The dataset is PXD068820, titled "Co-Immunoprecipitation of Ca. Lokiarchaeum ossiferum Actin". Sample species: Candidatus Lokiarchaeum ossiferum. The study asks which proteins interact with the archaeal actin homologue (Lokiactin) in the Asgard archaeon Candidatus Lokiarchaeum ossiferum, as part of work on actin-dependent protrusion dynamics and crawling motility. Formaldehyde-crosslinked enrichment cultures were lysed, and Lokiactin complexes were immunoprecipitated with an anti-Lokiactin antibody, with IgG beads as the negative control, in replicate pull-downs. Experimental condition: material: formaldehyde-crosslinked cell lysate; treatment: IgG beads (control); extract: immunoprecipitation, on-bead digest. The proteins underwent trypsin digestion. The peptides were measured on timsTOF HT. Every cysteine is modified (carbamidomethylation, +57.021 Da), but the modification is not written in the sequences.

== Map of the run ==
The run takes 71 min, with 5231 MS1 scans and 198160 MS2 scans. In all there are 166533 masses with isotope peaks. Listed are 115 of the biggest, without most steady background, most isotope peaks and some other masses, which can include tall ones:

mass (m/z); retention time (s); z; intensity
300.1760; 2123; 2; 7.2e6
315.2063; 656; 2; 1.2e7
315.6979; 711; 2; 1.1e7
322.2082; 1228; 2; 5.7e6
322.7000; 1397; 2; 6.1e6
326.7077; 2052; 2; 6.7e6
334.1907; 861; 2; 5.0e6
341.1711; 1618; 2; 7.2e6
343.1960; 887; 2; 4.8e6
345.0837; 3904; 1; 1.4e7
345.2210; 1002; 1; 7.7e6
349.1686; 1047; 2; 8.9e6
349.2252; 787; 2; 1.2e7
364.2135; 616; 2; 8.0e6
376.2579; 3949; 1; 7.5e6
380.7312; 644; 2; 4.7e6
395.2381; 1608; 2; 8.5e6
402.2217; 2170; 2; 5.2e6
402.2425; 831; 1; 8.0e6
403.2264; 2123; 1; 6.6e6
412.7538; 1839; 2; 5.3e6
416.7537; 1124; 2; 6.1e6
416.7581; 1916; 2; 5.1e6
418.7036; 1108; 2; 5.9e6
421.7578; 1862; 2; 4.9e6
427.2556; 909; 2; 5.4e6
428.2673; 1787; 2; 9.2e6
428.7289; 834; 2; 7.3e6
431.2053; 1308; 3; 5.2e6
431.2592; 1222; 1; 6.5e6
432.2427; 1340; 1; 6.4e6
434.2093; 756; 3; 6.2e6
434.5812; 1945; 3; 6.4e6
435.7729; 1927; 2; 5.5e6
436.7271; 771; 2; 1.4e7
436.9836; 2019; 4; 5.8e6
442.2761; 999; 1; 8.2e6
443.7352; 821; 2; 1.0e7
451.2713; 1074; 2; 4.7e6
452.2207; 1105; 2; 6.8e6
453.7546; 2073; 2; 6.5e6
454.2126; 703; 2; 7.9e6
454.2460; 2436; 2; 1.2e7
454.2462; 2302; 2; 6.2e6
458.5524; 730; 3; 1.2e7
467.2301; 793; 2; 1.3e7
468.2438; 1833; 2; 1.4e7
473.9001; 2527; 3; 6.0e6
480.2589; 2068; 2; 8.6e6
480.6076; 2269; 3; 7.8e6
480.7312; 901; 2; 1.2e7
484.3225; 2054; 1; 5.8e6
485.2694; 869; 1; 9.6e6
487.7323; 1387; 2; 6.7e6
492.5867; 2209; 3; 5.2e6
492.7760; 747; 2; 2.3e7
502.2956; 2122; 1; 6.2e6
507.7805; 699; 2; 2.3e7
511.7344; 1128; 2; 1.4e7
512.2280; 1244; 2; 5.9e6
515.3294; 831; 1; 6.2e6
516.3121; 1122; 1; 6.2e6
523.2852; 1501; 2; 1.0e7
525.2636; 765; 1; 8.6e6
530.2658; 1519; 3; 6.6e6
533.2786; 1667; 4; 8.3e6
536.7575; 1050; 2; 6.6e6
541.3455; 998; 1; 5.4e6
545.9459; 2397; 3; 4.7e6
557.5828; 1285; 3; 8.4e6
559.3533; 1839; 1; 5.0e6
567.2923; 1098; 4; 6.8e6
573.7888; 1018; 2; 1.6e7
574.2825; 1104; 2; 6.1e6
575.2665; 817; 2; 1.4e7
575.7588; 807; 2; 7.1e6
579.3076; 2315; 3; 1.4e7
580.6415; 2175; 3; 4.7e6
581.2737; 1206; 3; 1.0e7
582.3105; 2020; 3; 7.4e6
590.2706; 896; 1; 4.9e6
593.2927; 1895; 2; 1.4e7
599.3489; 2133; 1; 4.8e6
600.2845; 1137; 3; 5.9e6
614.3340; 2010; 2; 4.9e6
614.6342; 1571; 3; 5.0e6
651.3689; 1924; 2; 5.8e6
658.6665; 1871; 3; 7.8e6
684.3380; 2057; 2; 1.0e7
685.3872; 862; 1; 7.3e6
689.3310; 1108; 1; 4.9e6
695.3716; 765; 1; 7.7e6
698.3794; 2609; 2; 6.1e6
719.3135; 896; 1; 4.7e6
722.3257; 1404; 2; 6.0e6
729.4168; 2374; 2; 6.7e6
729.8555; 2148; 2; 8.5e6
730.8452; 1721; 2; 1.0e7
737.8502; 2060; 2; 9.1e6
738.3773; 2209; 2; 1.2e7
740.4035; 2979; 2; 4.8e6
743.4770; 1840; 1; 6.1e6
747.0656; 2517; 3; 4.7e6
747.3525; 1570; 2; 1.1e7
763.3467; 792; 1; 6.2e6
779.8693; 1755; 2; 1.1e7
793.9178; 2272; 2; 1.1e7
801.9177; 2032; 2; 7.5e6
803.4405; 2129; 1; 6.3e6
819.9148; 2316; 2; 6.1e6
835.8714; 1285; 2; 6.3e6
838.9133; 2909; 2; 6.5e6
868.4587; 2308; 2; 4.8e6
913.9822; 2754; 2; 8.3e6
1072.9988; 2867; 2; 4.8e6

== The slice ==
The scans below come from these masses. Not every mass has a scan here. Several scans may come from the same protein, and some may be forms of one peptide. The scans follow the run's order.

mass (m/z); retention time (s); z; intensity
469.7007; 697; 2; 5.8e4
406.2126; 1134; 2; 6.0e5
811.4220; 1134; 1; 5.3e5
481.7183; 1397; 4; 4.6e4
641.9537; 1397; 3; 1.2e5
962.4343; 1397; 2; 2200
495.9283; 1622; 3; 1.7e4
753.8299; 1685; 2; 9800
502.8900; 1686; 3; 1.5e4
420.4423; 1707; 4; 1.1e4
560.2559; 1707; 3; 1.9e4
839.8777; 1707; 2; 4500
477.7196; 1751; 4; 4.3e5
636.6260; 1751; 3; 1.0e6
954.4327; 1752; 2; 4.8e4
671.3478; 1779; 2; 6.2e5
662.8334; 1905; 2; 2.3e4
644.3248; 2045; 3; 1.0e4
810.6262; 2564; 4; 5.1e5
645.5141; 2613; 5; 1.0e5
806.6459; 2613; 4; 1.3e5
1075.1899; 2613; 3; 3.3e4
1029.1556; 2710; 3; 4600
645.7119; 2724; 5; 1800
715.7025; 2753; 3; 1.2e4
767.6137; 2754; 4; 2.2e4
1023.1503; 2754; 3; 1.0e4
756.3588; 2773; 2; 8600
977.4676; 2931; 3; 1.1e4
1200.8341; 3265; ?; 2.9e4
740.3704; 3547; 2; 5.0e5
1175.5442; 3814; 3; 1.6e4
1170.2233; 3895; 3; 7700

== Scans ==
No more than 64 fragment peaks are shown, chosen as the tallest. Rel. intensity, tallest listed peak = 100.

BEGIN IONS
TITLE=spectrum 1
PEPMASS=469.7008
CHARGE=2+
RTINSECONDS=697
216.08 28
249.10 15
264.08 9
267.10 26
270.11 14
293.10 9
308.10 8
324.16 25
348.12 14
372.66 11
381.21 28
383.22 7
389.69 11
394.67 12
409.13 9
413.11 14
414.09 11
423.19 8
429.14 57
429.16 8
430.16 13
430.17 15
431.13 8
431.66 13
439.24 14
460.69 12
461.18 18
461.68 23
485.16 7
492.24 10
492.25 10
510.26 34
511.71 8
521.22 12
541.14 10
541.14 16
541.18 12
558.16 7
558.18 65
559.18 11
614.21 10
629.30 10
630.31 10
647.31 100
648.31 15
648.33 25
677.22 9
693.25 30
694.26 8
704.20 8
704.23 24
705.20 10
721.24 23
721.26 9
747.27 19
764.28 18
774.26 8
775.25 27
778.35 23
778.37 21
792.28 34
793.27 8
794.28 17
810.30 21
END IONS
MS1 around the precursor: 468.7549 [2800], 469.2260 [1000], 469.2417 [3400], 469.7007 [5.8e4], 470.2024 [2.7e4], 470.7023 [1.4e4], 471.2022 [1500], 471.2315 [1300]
Peptide: CMHEYAK
Reliability: very strong
Peak identities: 381.21 [y3], 510.26 [y4], 647.31 [y5], 324.16 [y5^2], 778.35 [y6], 429.14 [b3], 558.18 [b4], 721.24 [b5], 792.28 [b6], 492.25 [y4-H2O], 629.30 [y5-H2O], 774.26 [b6-H2O], 693.25 [a5], 460.69 [p-H2O^2], 461.18 [p-NH3^2], 430.17 [internal HEY]

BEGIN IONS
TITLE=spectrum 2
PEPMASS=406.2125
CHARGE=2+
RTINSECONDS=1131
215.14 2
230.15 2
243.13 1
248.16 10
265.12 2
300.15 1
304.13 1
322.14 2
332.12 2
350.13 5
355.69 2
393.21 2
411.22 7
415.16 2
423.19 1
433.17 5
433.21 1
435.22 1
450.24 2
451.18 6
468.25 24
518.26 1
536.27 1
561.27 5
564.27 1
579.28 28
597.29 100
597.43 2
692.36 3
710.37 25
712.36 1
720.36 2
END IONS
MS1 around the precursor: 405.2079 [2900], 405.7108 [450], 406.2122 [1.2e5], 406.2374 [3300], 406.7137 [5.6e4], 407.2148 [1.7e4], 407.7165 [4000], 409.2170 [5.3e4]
Peptide: TLEGYTK
Reliability: very strong
Peak identities: 248.16 [y2], 411.22 [y3], 468.25 [y4], 597.29 [y5], 710.37 [y6], 355.69 [y6^2], 564.27 [b5], 393.21 [y3-H2O], 450.24 [y4-H2O], 579.28 [y5-H2O], 692.36 [y6-H2O], 536.27 [a5], 265.12 [internal YT], 300.15 [internal LEG], 304.13 [internal GYT-H2O], 322.14 [internal GYT], 350.13 [internal EGY], 451.18 [internal EGYT]

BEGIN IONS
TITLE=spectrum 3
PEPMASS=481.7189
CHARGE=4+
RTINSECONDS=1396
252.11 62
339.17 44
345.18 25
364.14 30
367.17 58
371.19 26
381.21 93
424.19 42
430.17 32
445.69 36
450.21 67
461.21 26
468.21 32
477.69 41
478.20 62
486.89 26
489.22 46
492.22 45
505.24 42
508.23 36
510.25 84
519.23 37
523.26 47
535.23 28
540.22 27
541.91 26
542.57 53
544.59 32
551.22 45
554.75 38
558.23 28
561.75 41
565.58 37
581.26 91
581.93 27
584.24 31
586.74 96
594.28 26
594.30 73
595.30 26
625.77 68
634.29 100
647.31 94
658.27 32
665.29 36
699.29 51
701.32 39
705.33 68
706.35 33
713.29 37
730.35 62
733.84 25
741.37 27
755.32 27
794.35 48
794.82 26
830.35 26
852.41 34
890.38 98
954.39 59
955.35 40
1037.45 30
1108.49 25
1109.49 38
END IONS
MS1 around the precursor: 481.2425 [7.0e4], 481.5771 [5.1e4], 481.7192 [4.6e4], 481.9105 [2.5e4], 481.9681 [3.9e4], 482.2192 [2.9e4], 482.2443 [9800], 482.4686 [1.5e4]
Against scan 1, the neutral mass is about 985.46 Da heavier. Shared peaks include scan 1's y3, y4 and y5.
Peptide: TQATGHGVAFCM[+15.9949]HEYAK
Reliability: very strong
Peak identities: 381.21 [y3], 510.25 [y4], 647.31 [y5], 794.35 [y6], 954.39 [y7], 477.69 [y7^2], 551.22 [y8^2], 586.74 [y9^2], 489.22 [y12^3], 508.23 [y13^3], 541.91 [y14^3], 565.58 [y15^3], 730.35 [y6-CH4SO], 890.38 [y7-CH4SO], 445.69 [y7-CH4SO^2], 1037.45 [y8-CH4SO], 519.23 [y8-CH4SO^2], 1108.49 [y9-CH4SO], 699.29 [b13-NH3^2], 252.11 [internal GHG], 367.17 [internal ATGH], 430.17 [internal HEY]

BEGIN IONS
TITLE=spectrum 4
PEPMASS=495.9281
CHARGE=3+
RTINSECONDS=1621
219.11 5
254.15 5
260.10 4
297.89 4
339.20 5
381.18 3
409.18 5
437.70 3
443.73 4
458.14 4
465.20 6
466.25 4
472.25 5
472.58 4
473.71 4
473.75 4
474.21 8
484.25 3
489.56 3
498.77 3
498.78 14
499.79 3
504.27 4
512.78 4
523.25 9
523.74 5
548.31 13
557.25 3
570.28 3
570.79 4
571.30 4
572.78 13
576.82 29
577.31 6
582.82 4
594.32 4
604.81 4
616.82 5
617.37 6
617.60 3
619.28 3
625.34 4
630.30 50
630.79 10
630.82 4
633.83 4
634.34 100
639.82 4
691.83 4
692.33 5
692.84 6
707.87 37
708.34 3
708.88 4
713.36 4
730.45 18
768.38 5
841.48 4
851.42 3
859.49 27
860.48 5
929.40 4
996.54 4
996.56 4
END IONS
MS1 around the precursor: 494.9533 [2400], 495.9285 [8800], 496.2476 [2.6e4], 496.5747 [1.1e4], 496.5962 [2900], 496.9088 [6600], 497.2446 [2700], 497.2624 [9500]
Peptide: AFDGVHELAQEK[+14.0157]K
Reliability: weak
Alternative assignments: AFDGVHELAQE[+14.0157]KK (very weak)
Peak identities for the leading candidate: 617.37 [y5], 730.45 [y6], 859.49 [y7], 996.54 [y8], 498.78 [y8^2], 548.31 [y9^2], 576.82 [y10^2], 634.34 [y11^2], 707.87 [y12^2], 472.25 [y12^3], 219.11 [b2], 841.48 [y7-H2O], 625.34 [y11-H2O^2], 409.18 [internal DGVH]

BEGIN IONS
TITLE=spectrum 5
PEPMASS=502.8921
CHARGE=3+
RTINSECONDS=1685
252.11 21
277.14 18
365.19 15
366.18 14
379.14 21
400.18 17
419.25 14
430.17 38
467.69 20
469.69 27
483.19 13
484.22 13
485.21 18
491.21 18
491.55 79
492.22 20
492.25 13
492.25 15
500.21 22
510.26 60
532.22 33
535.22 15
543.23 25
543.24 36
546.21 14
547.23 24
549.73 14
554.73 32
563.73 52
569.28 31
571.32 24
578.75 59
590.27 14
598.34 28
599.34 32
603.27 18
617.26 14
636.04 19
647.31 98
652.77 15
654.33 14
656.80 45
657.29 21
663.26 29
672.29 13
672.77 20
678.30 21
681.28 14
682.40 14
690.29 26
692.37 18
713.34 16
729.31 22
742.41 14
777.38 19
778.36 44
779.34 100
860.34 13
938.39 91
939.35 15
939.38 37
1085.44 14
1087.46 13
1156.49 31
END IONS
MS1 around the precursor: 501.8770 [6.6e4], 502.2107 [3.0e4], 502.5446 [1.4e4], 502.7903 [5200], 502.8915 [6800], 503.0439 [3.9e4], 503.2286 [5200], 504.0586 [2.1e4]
Compared with scan 1, this peptide measures about 568.27 Da heavier. Shared peaks include that scan's y4, y5 and y6.
Peptide: GHGVAFCMHEYAK
Reliability: very strong
Peak identities: 510.26 [y4], 647.31 [y5], 778.36 [y6], 938.39 [y7], 469.69 [y7^2], 1085.44 [y8], 543.23 [y8^2], 1156.49 [y9], 578.75 [y9^2], 656.80 [y11^2], 252.11 [b3], 569.28 [b6], 729.31 [b7], 860.34 [b8], 563.73 [b10^2], 492.25 [y4-H2O], 554.73 [b10-H2O^2], 365.19 [internal HGVA], 379.14 [internal AFC], 430.17 [internal HEY]

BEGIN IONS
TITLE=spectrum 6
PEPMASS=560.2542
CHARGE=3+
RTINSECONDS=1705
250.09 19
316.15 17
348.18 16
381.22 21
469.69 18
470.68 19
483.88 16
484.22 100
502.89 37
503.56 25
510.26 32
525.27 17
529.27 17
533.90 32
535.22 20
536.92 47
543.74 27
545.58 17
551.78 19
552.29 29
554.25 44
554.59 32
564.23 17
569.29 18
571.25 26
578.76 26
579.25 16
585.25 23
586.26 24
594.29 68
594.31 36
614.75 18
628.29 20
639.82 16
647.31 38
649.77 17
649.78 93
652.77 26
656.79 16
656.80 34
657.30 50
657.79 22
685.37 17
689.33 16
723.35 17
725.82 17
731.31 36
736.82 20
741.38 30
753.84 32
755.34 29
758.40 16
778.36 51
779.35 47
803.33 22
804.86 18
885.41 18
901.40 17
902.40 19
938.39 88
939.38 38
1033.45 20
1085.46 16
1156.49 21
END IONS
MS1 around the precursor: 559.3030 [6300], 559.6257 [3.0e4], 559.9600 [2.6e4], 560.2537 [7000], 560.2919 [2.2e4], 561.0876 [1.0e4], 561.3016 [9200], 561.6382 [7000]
Compared with scan 5, the neutral mass is about 172.09 Da heavier. The peaks in common include scan 5's y5, y6, y7, y7^2, y8, y9, y9^2 and y11^2. Shifted by that mass, divided by the ion's charge: scan 5's b6 to 741.38 (b8 here), b7 to 901.40 (b9 here), b10^2 to 649.78 (b12^2 here).
Peptide: ATGHGVAFCMHEYAK
Reliability: very strong
Peak identities: 381.22 [y3], 510.26 [y4], 647.31 [y5], 778.36 [y6], 938.39 [y7], 469.69 [y7^2], 1085.46 [y8], 1156.49 [y9], 578.76 [y9^2], 628.29 [y10^2], 656.80 [y11^2], 753.84 [y13^2], 502.89 [y13^3], 594.29 [b7], 741.38 [b8], 901.40 [b9], 585.25 [b11^2], 649.78 [b12^2], 731.31 [b13^2], 723.35 [b8-H2O], 554.25 [p-H2O^3], 657.30 [y11^2 M+1], 902.40 [b9 M+1]

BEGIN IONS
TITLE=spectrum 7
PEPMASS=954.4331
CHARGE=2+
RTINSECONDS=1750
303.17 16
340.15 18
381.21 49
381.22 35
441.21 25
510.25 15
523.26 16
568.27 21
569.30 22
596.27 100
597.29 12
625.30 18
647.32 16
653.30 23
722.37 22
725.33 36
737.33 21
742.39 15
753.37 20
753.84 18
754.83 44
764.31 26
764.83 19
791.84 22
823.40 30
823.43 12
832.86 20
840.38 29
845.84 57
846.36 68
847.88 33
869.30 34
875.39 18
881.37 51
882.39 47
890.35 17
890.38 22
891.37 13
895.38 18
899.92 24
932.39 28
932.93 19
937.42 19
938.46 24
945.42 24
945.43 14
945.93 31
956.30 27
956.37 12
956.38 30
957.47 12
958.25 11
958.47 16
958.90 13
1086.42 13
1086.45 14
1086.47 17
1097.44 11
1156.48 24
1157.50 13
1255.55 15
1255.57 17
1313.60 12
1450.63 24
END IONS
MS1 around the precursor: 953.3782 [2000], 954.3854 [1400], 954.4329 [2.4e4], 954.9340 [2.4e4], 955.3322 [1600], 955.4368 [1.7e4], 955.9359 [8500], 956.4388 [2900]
Against scan 3, the neutral mass is about 15.99 Da lighter. The peaks in common include scan 3's y3, y4 and y5.
Peptide: TQATGHGVAFCMHEYAK
Reliability: very strong
Peak identities: 381.21 [y3], 510.25 [y4], 647.32 [y5], 1156.48 [y9], 1255.55 [y10], 725.33 [y12^2], 753.84 [y13^2], 596.27 [b6], 653.30 [b7], 823.40 [b9], 881.37 [b16^2], 895.38 [y16-NH3^2], 441.21 [b5-H2O], 945.42 [p-H2O^2], 945.93 [p-NH3^2]

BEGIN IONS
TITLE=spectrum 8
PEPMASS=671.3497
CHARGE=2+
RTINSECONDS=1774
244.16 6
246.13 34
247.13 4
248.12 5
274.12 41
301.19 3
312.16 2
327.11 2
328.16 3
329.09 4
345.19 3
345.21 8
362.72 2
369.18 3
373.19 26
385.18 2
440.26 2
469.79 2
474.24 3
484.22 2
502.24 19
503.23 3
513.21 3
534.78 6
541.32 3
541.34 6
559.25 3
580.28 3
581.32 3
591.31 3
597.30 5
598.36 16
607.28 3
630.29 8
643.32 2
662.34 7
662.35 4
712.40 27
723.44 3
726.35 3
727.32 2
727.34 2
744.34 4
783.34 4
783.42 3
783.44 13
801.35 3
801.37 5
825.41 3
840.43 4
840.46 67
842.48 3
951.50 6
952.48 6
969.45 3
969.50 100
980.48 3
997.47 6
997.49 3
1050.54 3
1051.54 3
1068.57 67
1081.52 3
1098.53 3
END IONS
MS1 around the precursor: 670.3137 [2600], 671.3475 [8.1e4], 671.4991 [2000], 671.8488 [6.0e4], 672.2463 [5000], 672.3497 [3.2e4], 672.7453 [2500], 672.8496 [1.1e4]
Peptide: CLVEGANGPVTPK
Reliability: very strong
Peak identities: 244.16 [y2], 345.21 [y3], 541.34 [y5], 598.36 [y6], 712.40 [y7], 783.44 [y8], 840.46 [y9], 969.50 [y10], 1068.57 [y11], 534.78 [y11^2], 274.12 [b2], 373.19 [b3], 502.24 [b4], 559.25 [b5], 630.29 [b6], 744.34 [b7], 801.35 [b8], 997.47 [b10], 1098.53 [b11], 581.32 [y6-NH3], 951.50 [y10-H2O], 952.48 [y10-NH3], 1050.54 [y11-H2O], 1051.54 [y11-NH3], 484.22 [b4-H2O], 727.32 [b7-NH3], 783.34 [b8-H2O], 1081.52 [b11-NH3], 246.13 [a2], 345.19 [a3], 474.24 [a4], 662.34 [p-H2O^2]

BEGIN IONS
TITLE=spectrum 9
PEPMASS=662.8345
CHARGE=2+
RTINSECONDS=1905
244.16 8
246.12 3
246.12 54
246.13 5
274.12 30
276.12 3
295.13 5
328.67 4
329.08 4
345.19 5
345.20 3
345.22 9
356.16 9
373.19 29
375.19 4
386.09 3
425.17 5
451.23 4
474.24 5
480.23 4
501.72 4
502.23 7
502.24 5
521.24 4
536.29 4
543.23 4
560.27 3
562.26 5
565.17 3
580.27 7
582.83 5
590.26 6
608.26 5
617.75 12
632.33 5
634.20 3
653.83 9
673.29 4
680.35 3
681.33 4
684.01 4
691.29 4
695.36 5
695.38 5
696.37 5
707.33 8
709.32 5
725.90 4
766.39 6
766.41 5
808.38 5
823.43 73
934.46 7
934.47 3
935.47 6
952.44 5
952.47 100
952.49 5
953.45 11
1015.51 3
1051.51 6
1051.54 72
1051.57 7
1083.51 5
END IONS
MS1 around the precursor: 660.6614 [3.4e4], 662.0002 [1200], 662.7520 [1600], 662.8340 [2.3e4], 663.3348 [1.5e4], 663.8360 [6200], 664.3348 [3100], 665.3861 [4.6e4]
Against scan 8, this peptide measures about 17.03 Da lighter. Shared peaks include scan 8's b2, b3, b4, y2 and y3. Shifted by that mass: that scan's y7 to 695.38, y8 to 766.41, y9 to 823.43, y10 to 952.47, y11 to 1051.54.
Peptide: CLVEGAN[-17.0265]GPVTPK
Reliability: moderate
Peak identities: 244.16 [y2], 345.22 [y3], 695.38 [y7], 766.41 [y8], 823.43 [y9], 952.47 [y10], 1051.54 [y11], 274.12 [b2], 373.19 [b3], 502.23 [b4], 934.46 [y10-H2O], 246.12 [a2], 474.24 [a4], 653.83 [p-H2O^2]

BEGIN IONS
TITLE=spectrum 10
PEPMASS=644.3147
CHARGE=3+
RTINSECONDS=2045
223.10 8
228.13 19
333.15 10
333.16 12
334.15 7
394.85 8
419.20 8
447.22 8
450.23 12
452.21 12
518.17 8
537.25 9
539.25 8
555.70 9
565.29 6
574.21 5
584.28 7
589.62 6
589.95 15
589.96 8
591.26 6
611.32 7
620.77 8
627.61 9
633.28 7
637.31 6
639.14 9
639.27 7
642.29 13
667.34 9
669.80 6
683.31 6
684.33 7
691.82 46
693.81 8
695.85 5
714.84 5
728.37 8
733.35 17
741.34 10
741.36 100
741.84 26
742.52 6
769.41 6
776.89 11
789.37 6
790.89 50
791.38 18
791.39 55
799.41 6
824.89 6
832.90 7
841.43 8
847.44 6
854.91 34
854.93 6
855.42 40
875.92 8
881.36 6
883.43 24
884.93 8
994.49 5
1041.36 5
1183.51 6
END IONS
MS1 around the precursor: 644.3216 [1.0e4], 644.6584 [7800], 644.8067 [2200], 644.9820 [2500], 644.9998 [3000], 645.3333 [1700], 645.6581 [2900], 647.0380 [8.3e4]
Peptide: RHNMKPEECTVVVQGF
Reliability: very strong
Peak identities: 450.23 [y4], 539.25 [b4], 667.34 [b5], 447.22 [b7^2], 642.29 [b10^2], 691.82 [b11^2], 741.36 [b12^2], 790.89 [b13^2], 854.91 [b14^2], 883.43 [b15^2], 333.16 [y3-H2O], 334.15 [y3-NH3], 633.28 [b10-H2O^2], 683.31 [b11-NH3^2], 791.39 [b13^2 M+1]

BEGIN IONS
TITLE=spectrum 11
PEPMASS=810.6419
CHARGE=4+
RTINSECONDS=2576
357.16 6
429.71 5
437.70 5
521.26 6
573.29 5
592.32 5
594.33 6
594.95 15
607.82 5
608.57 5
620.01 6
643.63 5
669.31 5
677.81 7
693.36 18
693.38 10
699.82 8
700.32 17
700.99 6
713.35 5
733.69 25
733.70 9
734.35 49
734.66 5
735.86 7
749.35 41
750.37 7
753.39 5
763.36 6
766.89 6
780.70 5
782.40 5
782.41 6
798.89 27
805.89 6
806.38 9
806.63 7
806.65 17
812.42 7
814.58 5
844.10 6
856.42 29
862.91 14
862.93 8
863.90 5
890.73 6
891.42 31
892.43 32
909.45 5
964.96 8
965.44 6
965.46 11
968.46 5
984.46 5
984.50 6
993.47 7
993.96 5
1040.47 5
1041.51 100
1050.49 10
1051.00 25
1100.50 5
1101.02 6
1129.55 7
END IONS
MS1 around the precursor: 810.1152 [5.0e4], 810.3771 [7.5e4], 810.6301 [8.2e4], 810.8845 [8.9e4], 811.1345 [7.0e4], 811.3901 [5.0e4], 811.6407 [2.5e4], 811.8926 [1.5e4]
Peptide: RHNM[+15.9949]KPEECTVVVQGFGNVGQYTCLTAK
Reliability: very strong
Peak identities: 592.32 [y5], 693.36 [y6], 856.42 [y7], 1041.51 [y9], 521.26 [y9^2], 909.45 [b7], 699.82 [b11^2], 749.35 [b12^2], 798.89 [b13^2], 862.91 [b14^2], 891.42 [b15^2], 964.96 [b16^2], 993.47 [b17^2], 1050.49 [b18^2], 733.69 [b19^3], 862.93 [y16-H2O^2], 763.36 [b6-NH3], 984.46 [b17-H2O^2], 806.38 [p-NH3^4], 806.63 [p-NH3^4 M+1], 965.46 [b16^2 M+1], 1051.00 [b18^2 M+1]

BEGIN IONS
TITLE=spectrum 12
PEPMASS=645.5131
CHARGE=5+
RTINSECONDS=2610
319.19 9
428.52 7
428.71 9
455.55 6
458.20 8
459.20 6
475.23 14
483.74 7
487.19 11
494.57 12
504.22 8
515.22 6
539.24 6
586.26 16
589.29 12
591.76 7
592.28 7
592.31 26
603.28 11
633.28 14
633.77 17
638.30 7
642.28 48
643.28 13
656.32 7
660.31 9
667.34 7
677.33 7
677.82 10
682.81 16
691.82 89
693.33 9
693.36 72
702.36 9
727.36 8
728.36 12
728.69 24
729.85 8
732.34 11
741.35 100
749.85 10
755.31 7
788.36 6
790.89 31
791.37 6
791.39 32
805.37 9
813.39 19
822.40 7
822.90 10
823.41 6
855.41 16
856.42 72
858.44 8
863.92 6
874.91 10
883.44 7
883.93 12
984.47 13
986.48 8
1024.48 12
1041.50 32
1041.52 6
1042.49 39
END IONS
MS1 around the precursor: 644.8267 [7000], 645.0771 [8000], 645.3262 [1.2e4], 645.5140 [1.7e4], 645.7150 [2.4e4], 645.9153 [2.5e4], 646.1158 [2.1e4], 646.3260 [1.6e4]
Against scan 11, the neutral mass is about 16.01 Da lighter. Recurring here: that scan's y5, y6, y7 and y9. Moved by the same mass, divided by the ion's charge: that scan's b11^2 to 691.82, b12^2 to 741.35, b13^2 to 790.89, b15^2 to 883.44, b18^2 to 1042.49.
Peptide: RHNMKPEECTVVVQGFGNVGQYTCLTAK
Reliability: very strong
Peak identities: 319.19 [y3], 592.31 [y5], 693.36 [y6], 856.42 [y7], 428.71 [y7^2], 984.47 [y8], 1041.50 [y9], 656.32 [y12^2], 729.85 [y13^2], 822.40 [y15^2], 539.24 [b4], 667.34 [b5], 591.76 [b9^2], 642.28 [b10^2], 428.52 [b10^3], 691.82 [b11^2], 741.35 [b12^2], 494.57 [b12^3], 790.89 [b13^2], 883.44 [b15^2], 589.29 [b15^3], 638.30 [b16^3], 1042.49 [b18^2], 728.36 [b19^3], 483.74 [y8-H2O^2], 1024.48 [y9-NH3], 749.85 [y14-NH3^2], 813.39 [y15-H2O^2], 633.28 [b10-H2O^2], 633.77 [b10-NH3^2], 682.81 [b11-H2O^2], 732.34 [b12-H2O^2], 874.91 [b15-NH3^2], 728.69 [b19^3 M+1], 791.39 [b13^2 M+1], 822.90 [y15^2 M+1]

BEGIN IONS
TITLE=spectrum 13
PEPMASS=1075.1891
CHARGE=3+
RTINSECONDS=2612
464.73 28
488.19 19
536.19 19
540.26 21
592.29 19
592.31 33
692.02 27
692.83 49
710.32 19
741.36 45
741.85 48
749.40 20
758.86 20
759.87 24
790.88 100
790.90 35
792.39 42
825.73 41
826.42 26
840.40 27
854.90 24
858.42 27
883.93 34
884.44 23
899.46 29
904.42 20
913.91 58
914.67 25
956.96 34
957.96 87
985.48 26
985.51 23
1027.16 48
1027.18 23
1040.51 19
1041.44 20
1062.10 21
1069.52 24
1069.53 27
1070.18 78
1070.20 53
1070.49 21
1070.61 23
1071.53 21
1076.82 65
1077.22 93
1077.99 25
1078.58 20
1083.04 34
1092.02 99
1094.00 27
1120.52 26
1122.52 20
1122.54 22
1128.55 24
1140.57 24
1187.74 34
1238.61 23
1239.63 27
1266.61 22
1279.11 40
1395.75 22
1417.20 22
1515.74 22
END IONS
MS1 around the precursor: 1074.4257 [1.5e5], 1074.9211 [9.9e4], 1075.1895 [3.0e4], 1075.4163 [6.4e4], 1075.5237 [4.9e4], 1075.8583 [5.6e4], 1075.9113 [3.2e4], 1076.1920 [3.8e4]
Same neutral mass as scan 12, in a different charge state and at about the same time. The peaks in common include that scan's b12^2, b13^2 and y5.
Peptide: RHNMKPEECTVVVQGFGNVGQYTCLTAK
Reliability: strong
Peak identities: 592.31 [y5], 1140.57 [y10], 1515.74 [y14], 1279.11 [y23^2], 741.36 [b12^2], 790.88 [b13^2], 956.96 [b16^2], 985.48 [b17^2], 1092.02 [b19^2], 1120.52 [b20^2], 1122.54 [y10-H2O], 1083.04 [b19-H2O^2], 1069.52 [p-NH3^3], 741.85 [b12^2 M+1]

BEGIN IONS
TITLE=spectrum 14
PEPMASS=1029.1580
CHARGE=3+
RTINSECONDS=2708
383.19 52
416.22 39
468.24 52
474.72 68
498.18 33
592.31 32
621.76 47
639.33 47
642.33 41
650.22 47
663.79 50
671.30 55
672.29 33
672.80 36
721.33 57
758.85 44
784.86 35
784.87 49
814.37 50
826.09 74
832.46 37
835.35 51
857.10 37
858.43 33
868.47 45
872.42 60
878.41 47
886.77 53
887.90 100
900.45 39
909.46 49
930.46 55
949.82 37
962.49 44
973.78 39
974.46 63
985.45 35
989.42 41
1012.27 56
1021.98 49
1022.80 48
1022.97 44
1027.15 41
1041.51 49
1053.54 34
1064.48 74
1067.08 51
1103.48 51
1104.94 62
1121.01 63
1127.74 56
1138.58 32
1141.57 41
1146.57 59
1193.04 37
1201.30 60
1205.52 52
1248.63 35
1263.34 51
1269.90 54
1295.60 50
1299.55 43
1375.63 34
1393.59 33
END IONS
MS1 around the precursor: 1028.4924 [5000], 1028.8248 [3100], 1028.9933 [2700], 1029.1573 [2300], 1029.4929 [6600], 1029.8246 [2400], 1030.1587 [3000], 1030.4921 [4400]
Peptide: HNM[+15.9949]KPEECTVVVQGFGNVGQYTCLTAK selected as M+2
Reliability: weak
Alternative assignments: HNMKP[+15.9949]EECTVVVQGFGNVGQYTCLTAK selected as M+2 (very weak); H[+15.9949]NMKPEECTVVVQGFGNVGQYTCLTAK selected as M+2 (very weak)
Peak identities for the leading candidate: 592.31 [y5], 1041.51 [y9], 621.76 [b10^2], 671.30 [b11^2], 784.86 [b13^2], 1021.98 [b18^2], 721.33 [y13-NH3^2], 962.49 [y18-NH3^2], 878.41 [b15-NH3^2], 1022.80 [p-NH3^3]

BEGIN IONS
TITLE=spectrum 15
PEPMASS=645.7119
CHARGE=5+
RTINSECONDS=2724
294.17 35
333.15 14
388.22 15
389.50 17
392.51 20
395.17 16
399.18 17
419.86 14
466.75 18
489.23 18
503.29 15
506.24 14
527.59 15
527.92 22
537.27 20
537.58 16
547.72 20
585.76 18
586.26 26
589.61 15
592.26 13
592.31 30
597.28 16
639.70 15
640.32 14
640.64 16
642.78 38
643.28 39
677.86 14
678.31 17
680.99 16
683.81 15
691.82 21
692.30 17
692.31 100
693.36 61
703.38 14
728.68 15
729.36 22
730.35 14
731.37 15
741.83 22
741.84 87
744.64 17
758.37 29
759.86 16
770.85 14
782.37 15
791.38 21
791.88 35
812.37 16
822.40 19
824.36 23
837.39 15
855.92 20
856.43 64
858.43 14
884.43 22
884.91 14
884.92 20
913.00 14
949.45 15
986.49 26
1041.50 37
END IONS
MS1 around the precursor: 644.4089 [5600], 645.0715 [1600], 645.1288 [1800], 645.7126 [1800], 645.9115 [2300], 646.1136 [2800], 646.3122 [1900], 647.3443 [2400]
Compared with scan 13, this peptide measures about 0.98 Da heavier. Shared peaks include scan 13's y5. Shifted by that mass, divided by the ion's charge: that scan's b12^2 to 741.84, b13^2 to 791.38.
Peptide: RHN[+0.9840]MKPEECTVVVQGFGNVGQYTCLTAK
Reliability: moderate
Peak identities: 592.31 [y5], 693.36 [y6], 856.43 [y7], 1041.50 [y9], 758.37 [y14^2], 822.40 [y15^2], 294.17 [b2], 592.26 [b9^2], 395.17 [b9^3], 642.78 [b10^2], 692.31 [b11^2], 741.84 [b12^2], 791.38 [b13^2], 527.92 [b13^3], 589.61 [b15^3], 728.68 [b19^3], 782.37 [b13-H2O^2], 333.15 [internal QGF], 643.28 [b10^2 M+1], 791.88 [b13^2 M+1]

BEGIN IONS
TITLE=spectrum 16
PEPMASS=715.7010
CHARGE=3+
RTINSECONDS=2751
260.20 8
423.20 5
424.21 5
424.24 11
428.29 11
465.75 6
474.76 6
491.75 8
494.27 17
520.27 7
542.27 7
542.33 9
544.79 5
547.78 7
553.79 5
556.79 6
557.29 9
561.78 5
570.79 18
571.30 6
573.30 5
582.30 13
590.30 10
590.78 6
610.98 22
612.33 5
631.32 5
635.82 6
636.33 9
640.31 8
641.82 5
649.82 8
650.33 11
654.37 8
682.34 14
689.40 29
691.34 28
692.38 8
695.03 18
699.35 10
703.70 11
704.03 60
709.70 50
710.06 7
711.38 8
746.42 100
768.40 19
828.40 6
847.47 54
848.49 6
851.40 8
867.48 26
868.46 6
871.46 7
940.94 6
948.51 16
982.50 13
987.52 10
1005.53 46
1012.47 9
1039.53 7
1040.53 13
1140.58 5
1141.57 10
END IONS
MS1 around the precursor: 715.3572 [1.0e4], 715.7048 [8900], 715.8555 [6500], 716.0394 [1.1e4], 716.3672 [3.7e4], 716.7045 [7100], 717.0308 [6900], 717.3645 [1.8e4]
Peptide: unidentified

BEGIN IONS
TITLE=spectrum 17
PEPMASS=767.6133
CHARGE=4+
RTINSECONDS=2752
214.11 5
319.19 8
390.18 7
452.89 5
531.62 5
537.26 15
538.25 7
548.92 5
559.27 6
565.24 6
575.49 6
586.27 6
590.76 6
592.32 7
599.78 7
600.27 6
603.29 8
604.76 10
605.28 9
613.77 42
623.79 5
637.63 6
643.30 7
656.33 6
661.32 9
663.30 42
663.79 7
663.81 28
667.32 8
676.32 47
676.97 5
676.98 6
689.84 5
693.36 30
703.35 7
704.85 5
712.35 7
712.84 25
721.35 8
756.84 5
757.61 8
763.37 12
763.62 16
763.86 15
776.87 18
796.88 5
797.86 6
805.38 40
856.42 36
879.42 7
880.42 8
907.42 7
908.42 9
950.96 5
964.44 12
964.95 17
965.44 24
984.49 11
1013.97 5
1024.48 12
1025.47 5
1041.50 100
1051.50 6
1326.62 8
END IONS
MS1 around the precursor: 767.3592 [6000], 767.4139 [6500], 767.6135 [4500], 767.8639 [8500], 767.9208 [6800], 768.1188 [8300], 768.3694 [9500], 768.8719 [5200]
Relative to scan 12, this peptide measures about 156.11 Da lighter. The peaks in common include scan 12's y3, y5, y6, y7, y8, y9 and y12^2. Shifted by that mass, divided by the ion's charge: that scan's b11^2 to 613.77 (b10^2 here), b12^2 to 663.30 (b11^2 here), b13^2 to 712.84 (b12^2 here), b15^2 to 805.38 (b14^2 here), b15^3 to 537.26 (b14^3 here).
Peptide: HNMKPEECTVVVQGFGNVGQYTCLTAK
Reliability: very strong
Peak identities: 319.19 [y3], 592.32 [y5], 693.36 [y6], 856.42 [y7], 984.49 [y8], 1041.50 [y9], 656.33 [y12^2], 613.77 [b10^2], 663.30 [b11^2], 712.84 [b12^2], 776.87 [b13^2], 805.38 [b14^2], 537.26 [b14^3], 586.27 [b15^3], 907.42 [b16^2], 605.28 [b16^3], 964.44 [b17^2], 643.30 [b17^3], 1013.97 [b18^2], 676.32 [b18^3], 1024.48 [y9-NH3], 721.35 [y13-NH3^2], 604.76 [b10-H2O^2], 796.88 [b14-NH3^2], 763.37 [p-NH3^4], 390.18 [internal QGFG], 763.62 [p-NH3^4 M+1], 964.95 [b17^2 M+1], 965.44 [b17^2 M+2]

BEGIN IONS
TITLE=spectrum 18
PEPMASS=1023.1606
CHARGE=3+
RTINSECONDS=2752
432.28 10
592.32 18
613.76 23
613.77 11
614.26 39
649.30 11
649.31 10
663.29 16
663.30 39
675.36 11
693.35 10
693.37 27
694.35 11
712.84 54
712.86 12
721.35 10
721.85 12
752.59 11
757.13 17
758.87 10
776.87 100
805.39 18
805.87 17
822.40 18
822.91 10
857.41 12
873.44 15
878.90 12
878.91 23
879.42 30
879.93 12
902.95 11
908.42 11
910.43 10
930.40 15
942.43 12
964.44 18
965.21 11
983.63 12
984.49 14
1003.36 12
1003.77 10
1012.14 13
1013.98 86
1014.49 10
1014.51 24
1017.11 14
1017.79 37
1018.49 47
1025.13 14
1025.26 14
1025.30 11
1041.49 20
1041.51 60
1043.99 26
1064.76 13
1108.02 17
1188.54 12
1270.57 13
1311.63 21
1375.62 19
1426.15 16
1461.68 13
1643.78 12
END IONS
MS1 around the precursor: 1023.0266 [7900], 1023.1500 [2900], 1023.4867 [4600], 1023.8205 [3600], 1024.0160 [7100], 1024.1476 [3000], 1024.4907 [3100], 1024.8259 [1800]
Same neutral mass as scan 17, in a different charge state and at about the same time. Recurring here: that scan's b13^2, b14^2, b17^2, b18^2, y5, y6, y8 and y9.
Peptide: HNMKPEECTVVVQGFGNVGQYTCLTAK
Reliability: strong
Peak identities: 432.28 [y4], 592.32 [y5], 693.37 [y6], 984.49 [y8], 1041.49 [y9], 1311.63 [y12], 1643.78 [y15], 822.40 [y15^2], 613.76 [b10^2], 663.30 [b11^2], 712.84 [b12^2], 776.87 [b13^2], 805.39 [b14^2], 878.91 [b15^2], 964.44 [b17^2], 1013.98 [b18^2], 675.36 [y6-H2O], 721.35 [y13-NH3^2], 1270.57 [y23-NH3^2], 721.85 [y13-NH3^2 M+1], 879.42 [b15^2 M+1]

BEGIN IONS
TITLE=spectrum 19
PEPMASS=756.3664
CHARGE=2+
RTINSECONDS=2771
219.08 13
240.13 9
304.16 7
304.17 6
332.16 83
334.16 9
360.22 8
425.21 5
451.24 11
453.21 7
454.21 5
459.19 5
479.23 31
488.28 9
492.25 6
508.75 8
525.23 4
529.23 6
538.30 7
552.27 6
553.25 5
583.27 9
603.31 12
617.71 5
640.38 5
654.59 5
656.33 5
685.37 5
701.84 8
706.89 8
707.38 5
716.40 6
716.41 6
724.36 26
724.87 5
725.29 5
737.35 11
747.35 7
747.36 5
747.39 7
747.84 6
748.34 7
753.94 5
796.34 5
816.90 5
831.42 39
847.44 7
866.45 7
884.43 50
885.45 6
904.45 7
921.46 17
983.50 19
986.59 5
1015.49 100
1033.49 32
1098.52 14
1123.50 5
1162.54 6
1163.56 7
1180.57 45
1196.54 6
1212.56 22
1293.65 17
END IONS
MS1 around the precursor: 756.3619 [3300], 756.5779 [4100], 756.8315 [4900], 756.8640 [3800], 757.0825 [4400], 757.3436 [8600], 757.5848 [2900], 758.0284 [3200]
Peptide: M[+15.9949]ALFW[+15.9949]DLDQVNK
Reliability: strong
Peak identities: 360.22 [y3], 488.28 [y4], 603.31 [y5], 716.40 [y6], 831.42 [y7], 1033.49 [y8], 1180.57 [y9], 1293.65 [y10], 219.08 [b2], 332.16 [b3], 479.23 [b4], 796.34 [b6], 1015.49 [y8-H2O], 1162.54 [y9-H2O], 304.17 [a3], 451.24 [a4], 724.36 [p-CH4SO^2], 747.36 [p-H2O^2], 747.84 [p-NH3^2], 748.34 [p-NH3^2 M+1]

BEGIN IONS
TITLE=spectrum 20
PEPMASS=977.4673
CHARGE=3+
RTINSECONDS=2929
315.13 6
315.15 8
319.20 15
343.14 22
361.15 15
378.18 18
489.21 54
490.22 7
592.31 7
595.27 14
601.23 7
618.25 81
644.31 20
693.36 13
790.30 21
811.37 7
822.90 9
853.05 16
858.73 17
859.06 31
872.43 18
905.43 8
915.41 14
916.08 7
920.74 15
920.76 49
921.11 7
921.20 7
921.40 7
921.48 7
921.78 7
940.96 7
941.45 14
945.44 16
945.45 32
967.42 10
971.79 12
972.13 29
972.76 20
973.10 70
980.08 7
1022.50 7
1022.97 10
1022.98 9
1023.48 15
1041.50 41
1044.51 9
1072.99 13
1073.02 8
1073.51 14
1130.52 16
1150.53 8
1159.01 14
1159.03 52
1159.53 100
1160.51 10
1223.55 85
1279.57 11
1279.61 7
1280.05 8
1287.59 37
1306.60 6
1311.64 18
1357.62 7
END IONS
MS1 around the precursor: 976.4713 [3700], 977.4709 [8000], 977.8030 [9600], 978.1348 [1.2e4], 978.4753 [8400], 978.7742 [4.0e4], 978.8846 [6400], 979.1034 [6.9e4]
Compared with scan 17, the neutral mass is about 137.04 Da lighter. Recurring here: that scan's y3, y5, y6 and y9. Moved by the same mass, divided by the ion's charge: that scan's b12^2 to 644.31 (b11^2 here), b18^2 to 945.45 (b17^2 here).
Peptide: NMKPEECTVVVQGFGNVGQYTCLTAK
Reliability: moderate
Peak identities: 319.20 [y3], 592.31 [y5], 693.36 [y6], 1041.50 [y9], 1311.64 [y12], 921.48 [y17^2], 1287.59 [b11], 644.31 [b11^2], 945.45 [b17^2], 1306.60 [b23^2], 1023.48 [y9-H2O], 971.79 [p-NH3^3], 972.13 [p-NH3^3 M+1]

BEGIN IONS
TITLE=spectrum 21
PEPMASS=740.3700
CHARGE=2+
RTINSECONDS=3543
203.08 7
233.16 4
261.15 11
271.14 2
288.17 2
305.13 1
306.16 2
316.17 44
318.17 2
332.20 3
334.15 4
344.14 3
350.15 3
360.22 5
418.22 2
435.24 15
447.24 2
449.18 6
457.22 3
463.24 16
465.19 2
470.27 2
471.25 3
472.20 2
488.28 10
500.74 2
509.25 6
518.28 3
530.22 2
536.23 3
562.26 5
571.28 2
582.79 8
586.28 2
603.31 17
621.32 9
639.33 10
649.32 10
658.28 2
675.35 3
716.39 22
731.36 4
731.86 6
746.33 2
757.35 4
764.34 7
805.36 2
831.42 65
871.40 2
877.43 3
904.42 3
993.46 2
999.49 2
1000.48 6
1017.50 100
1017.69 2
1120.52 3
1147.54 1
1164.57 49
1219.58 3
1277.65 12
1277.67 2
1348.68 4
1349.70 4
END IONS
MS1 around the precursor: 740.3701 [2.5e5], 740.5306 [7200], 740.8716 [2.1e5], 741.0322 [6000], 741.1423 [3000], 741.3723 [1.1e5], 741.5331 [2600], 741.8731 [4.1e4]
Compared with scan 19, the neutral mass is about 31.99 Da lighter. Shared peaks include that scan's y3, y4, y5, y6 and y7. Moved by the same mass: that scan's b6 to 764.34.
Peptide: MALFWDLDQVNK
Reliability: very strong
Peak identities: 261.15 [y2], 360.22 [y3], 488.28 [y4], 603.31 [y5], 716.39 [y6], 831.42 [y7], 1017.50 [y8], 509.25 [y8^2], 1164.57 [y9], 582.79 [y9^2], 1277.65 [y10], 639.33 [y10^2], 1348.68 [y11], 203.08 [b2], 316.17 [b3], 463.24 [b4], 649.32 [b5], 764.34 [b6], 877.43 [b7], 1120.52 [b9], 1219.58 [b10], 470.27 [y4-H2O], 471.25 [y4-NH3], 586.28 [y5-NH3], 999.49 [y8-H2O], 1000.48 [y8-NH3], 500.74 [y8-NH3^2], 1147.54 [y9-NH3], 746.33 [b6-H2O], 288.17 [a3], 435.24 [a4], 621.32 [a5], 731.36 [p-H2O^2], 731.86 [p-NH3^2], 332.20 [internal ALF], 344.14 [internal DLD], 447.24 [internal LFW], 449.18 [internal FWD], 472.20 [internal DLDQ], 518.28 [internal ALFW], 530.22 [internal WDLD], 562.26 [internal LFWD], 1349.70 [y11 M+1]

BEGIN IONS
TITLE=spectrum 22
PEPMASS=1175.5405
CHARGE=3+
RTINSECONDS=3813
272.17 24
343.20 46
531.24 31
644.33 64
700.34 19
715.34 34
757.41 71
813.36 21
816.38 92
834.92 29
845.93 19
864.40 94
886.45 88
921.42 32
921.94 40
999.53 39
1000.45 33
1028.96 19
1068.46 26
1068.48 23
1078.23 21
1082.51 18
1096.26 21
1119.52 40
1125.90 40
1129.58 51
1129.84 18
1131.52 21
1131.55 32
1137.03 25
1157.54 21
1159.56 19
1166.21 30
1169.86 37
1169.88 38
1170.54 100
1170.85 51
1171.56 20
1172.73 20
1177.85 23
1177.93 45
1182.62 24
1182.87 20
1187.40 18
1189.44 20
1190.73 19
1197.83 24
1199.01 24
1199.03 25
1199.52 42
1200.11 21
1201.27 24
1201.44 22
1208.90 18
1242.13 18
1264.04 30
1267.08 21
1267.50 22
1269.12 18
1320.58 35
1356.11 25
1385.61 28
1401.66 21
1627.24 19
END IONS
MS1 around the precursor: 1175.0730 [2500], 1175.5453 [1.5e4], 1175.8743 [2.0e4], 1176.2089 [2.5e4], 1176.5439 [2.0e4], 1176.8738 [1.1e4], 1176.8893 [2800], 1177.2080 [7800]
Peptide: ISNSELLELECTFM[+15.9949]NPCALENQVTEENAPR
Reliability: very strong
Peak identities: 272.17 [y2], 343.20 [y3], 715.34 [y6], 816.38 [y7], 1157.54 [y10], 700.34 [y12^2], 864.40 [y15^2], 921.42 [y16^2], 1068.48 [y18^2], 1199.01 [y20^2], 531.24 [b5], 644.33 [b6], 757.41 [b7], 886.45 [b8], 999.53 [b9], 1169.86 [p-NH3^3], 1199.52 [y20^2 M+1]

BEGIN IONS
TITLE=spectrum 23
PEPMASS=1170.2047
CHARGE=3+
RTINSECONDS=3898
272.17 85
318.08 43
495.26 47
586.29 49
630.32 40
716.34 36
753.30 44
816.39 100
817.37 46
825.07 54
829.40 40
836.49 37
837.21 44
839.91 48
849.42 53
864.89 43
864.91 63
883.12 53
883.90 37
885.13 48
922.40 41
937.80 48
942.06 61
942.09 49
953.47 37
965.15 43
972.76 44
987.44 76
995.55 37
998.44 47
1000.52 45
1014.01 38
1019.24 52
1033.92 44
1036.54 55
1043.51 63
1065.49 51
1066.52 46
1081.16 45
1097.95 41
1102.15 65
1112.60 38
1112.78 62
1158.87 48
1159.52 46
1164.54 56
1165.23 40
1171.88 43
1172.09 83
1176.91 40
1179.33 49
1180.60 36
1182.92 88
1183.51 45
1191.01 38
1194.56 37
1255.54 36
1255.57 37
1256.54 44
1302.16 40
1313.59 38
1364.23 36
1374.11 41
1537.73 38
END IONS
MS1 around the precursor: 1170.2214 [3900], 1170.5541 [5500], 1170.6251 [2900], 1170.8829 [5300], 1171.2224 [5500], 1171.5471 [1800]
Compared with scan 22, this peptide measures about 16.01 Da lighter. The peaks in common include scan 22's y2 and y7. Moved by the same mass, divided by the ion's charge: scan 22's y20^2 to 1191.01.
Peptide: ISNSELLELECTFMNPCALENQVTEENAPR
Reliability: weak
Peak identities: 272.17 [y2], 586.29 [y5], 816.39 [y7], 1043.51 [y9], 1191.01 [y20^2], 1255.54 [y21^2], 1065.49 [y27^3], 1164.54 [p-NH3^3]

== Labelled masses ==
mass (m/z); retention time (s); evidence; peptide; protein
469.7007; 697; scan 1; CMHEYAK; Glutamate dehydrogenase (A0ABY6HZ48)
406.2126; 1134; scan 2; TLEGYTK; Glutamate dehydrogenase (A0ABY6HZ48)
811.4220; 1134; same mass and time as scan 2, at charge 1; TLEGYTK; Glutamate dehydrogenase (A0ABY6HZ48)
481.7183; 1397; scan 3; TQATGHGVAFCM[+15.9949]HEYAK; Glutamate dehydrogenase (A0ABY6HZ48)
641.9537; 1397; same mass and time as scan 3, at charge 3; TQATGHGVAFCM[+15.9949]HEYAK; Glutamate dehydrogenase (A0ABY6HZ48)
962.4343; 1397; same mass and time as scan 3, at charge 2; TQATGHGVAFCM[+15.9949]HEYAK; Glutamate dehydrogenase (A0ABY6HZ48)
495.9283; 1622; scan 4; AFDGVHELAQEK[+14.0157]K (site uncertain); Glutamate dehydrogenase (A0ABY6HZ48)
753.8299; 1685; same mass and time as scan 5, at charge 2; GHGVAFCMHEYAK; Glutamate dehydrogenase (A0ABY6HZ48)
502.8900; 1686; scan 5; GHGVAFCMHEYAK; Glutamate dehydrogenase (A0ABY6HZ48)
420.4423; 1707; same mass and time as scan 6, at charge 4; ATGHGVAFCMHEYAK; Glutamate dehydrogenase (A0ABY6HZ48)
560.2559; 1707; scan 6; ATGHGVAFCMHEYAK; Glutamate dehydrogenase (A0ABY6HZ48)
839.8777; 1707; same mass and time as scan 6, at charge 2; ATGHGVAFCMHEYAK; Glutamate dehydrogenase (A0ABY6HZ48)
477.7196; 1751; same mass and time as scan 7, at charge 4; TQATGHGVAFCMHEYAK; Glutamate dehydrogenase (A0ABY6HZ48)
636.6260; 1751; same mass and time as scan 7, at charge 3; TQATGHGVAFCMHEYAK; Glutamate dehydrogenase (A0ABY6HZ48)
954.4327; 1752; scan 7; TQATGHGVAFCMHEYAK; Glutamate dehydrogenase (A0ABY6HZ48)
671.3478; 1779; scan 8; CLVEGANGPVTPK; Glutamate dehydrogenase (A0ABY6HZ48)
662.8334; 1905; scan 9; CLVEGAN[-17.0265]GPVTPK (uncertain); Glutamate dehydrogenase (A0ABY6HZ48), if the peptide is right
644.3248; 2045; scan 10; RHNMKPEECTVVVQGF; Glutamate dehydrogenase (A0ABY6HZ48)
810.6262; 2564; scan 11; RHNM[+15.9949]KPEECTVVVQGFGNVGQYTCLTAK; Glutamate dehydrogenase (A0ABY6HZ48)
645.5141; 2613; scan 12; RHNMKPEECTVVVQGFGNVGQYTCLTAK; Glutamate dehydrogenase (A0ABY6HZ48)
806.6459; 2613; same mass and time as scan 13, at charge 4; RHNMKPEECTVVVQGFGNVGQYTCLTAK; Glutamate dehydrogenase (A0ABY6HZ48)
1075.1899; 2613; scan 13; RHNMKPEECTVVVQGFGNVGQYTCLTAK; Glutamate dehydrogenase (A0ABY6HZ48)
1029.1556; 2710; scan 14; HNM[+15.9949]KPEECTVVVQGFGNVGQYTCLTAK selected as M+2 (only a guess); Glutamate dehydrogenase (A0ABY6HZ48), if the peptide is right
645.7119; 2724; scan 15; RHN[+0.9840]MKPEECTVVVQGFGNVGQYTCLTAK (uncertain); Glutamate dehydrogenase (A0ABY6HZ48), if the peptide is right
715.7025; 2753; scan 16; unknown; -
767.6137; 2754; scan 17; HNMKPEECTVVVQGFGNVGQYTCLTAK; Glutamate dehydrogenase (A0ABY6HZ48)
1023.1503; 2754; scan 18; HNMKPEECTVVVQGFGNVGQYTCLTAK; Glutamate dehydrogenase (A0ABY6HZ48)
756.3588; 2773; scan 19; M[+15.9949]ALFW[+15.9949]DLDQVNK; Glutamate dehydrogenase (A0ABY6HZ48)
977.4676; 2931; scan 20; NMKPEECTVVVQGFGNVGQYTCLTAK (uncertain); Glutamate dehydrogenase (A0ABY6HZ48), if the peptide is right
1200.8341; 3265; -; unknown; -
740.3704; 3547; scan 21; MALFWDLDQVNK; Glutamate dehydrogenase (A0ABY6HZ48)
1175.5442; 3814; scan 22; ISNSELLELECTFM[+15.9949]NPCALENQVTEENAPR; Glutamate dehydrogenase (A0ABY6HZ48)
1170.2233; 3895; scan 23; ISNSELLELECTFMNPCALENQVTEENAPR (uncertain); Glutamate dehydrogenase (A0ABY6HZ48), if the peptide is right

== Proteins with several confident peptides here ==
- Scans 1, 2, 3, 4, 5, 6, 7, 8, 10, 11, 12, 13, 17, 18, 19, 21 and 22: 12 peptides of Glutamate dehydrogenase (NEF87_004432, A0ABY6HZ48). These scans cover residues 187-231, 269-275, 279-308, 313-325, 360-371 and 380-392 of its 418 residues. Scans 9, 14, 15, 20 and 23 may belong here too.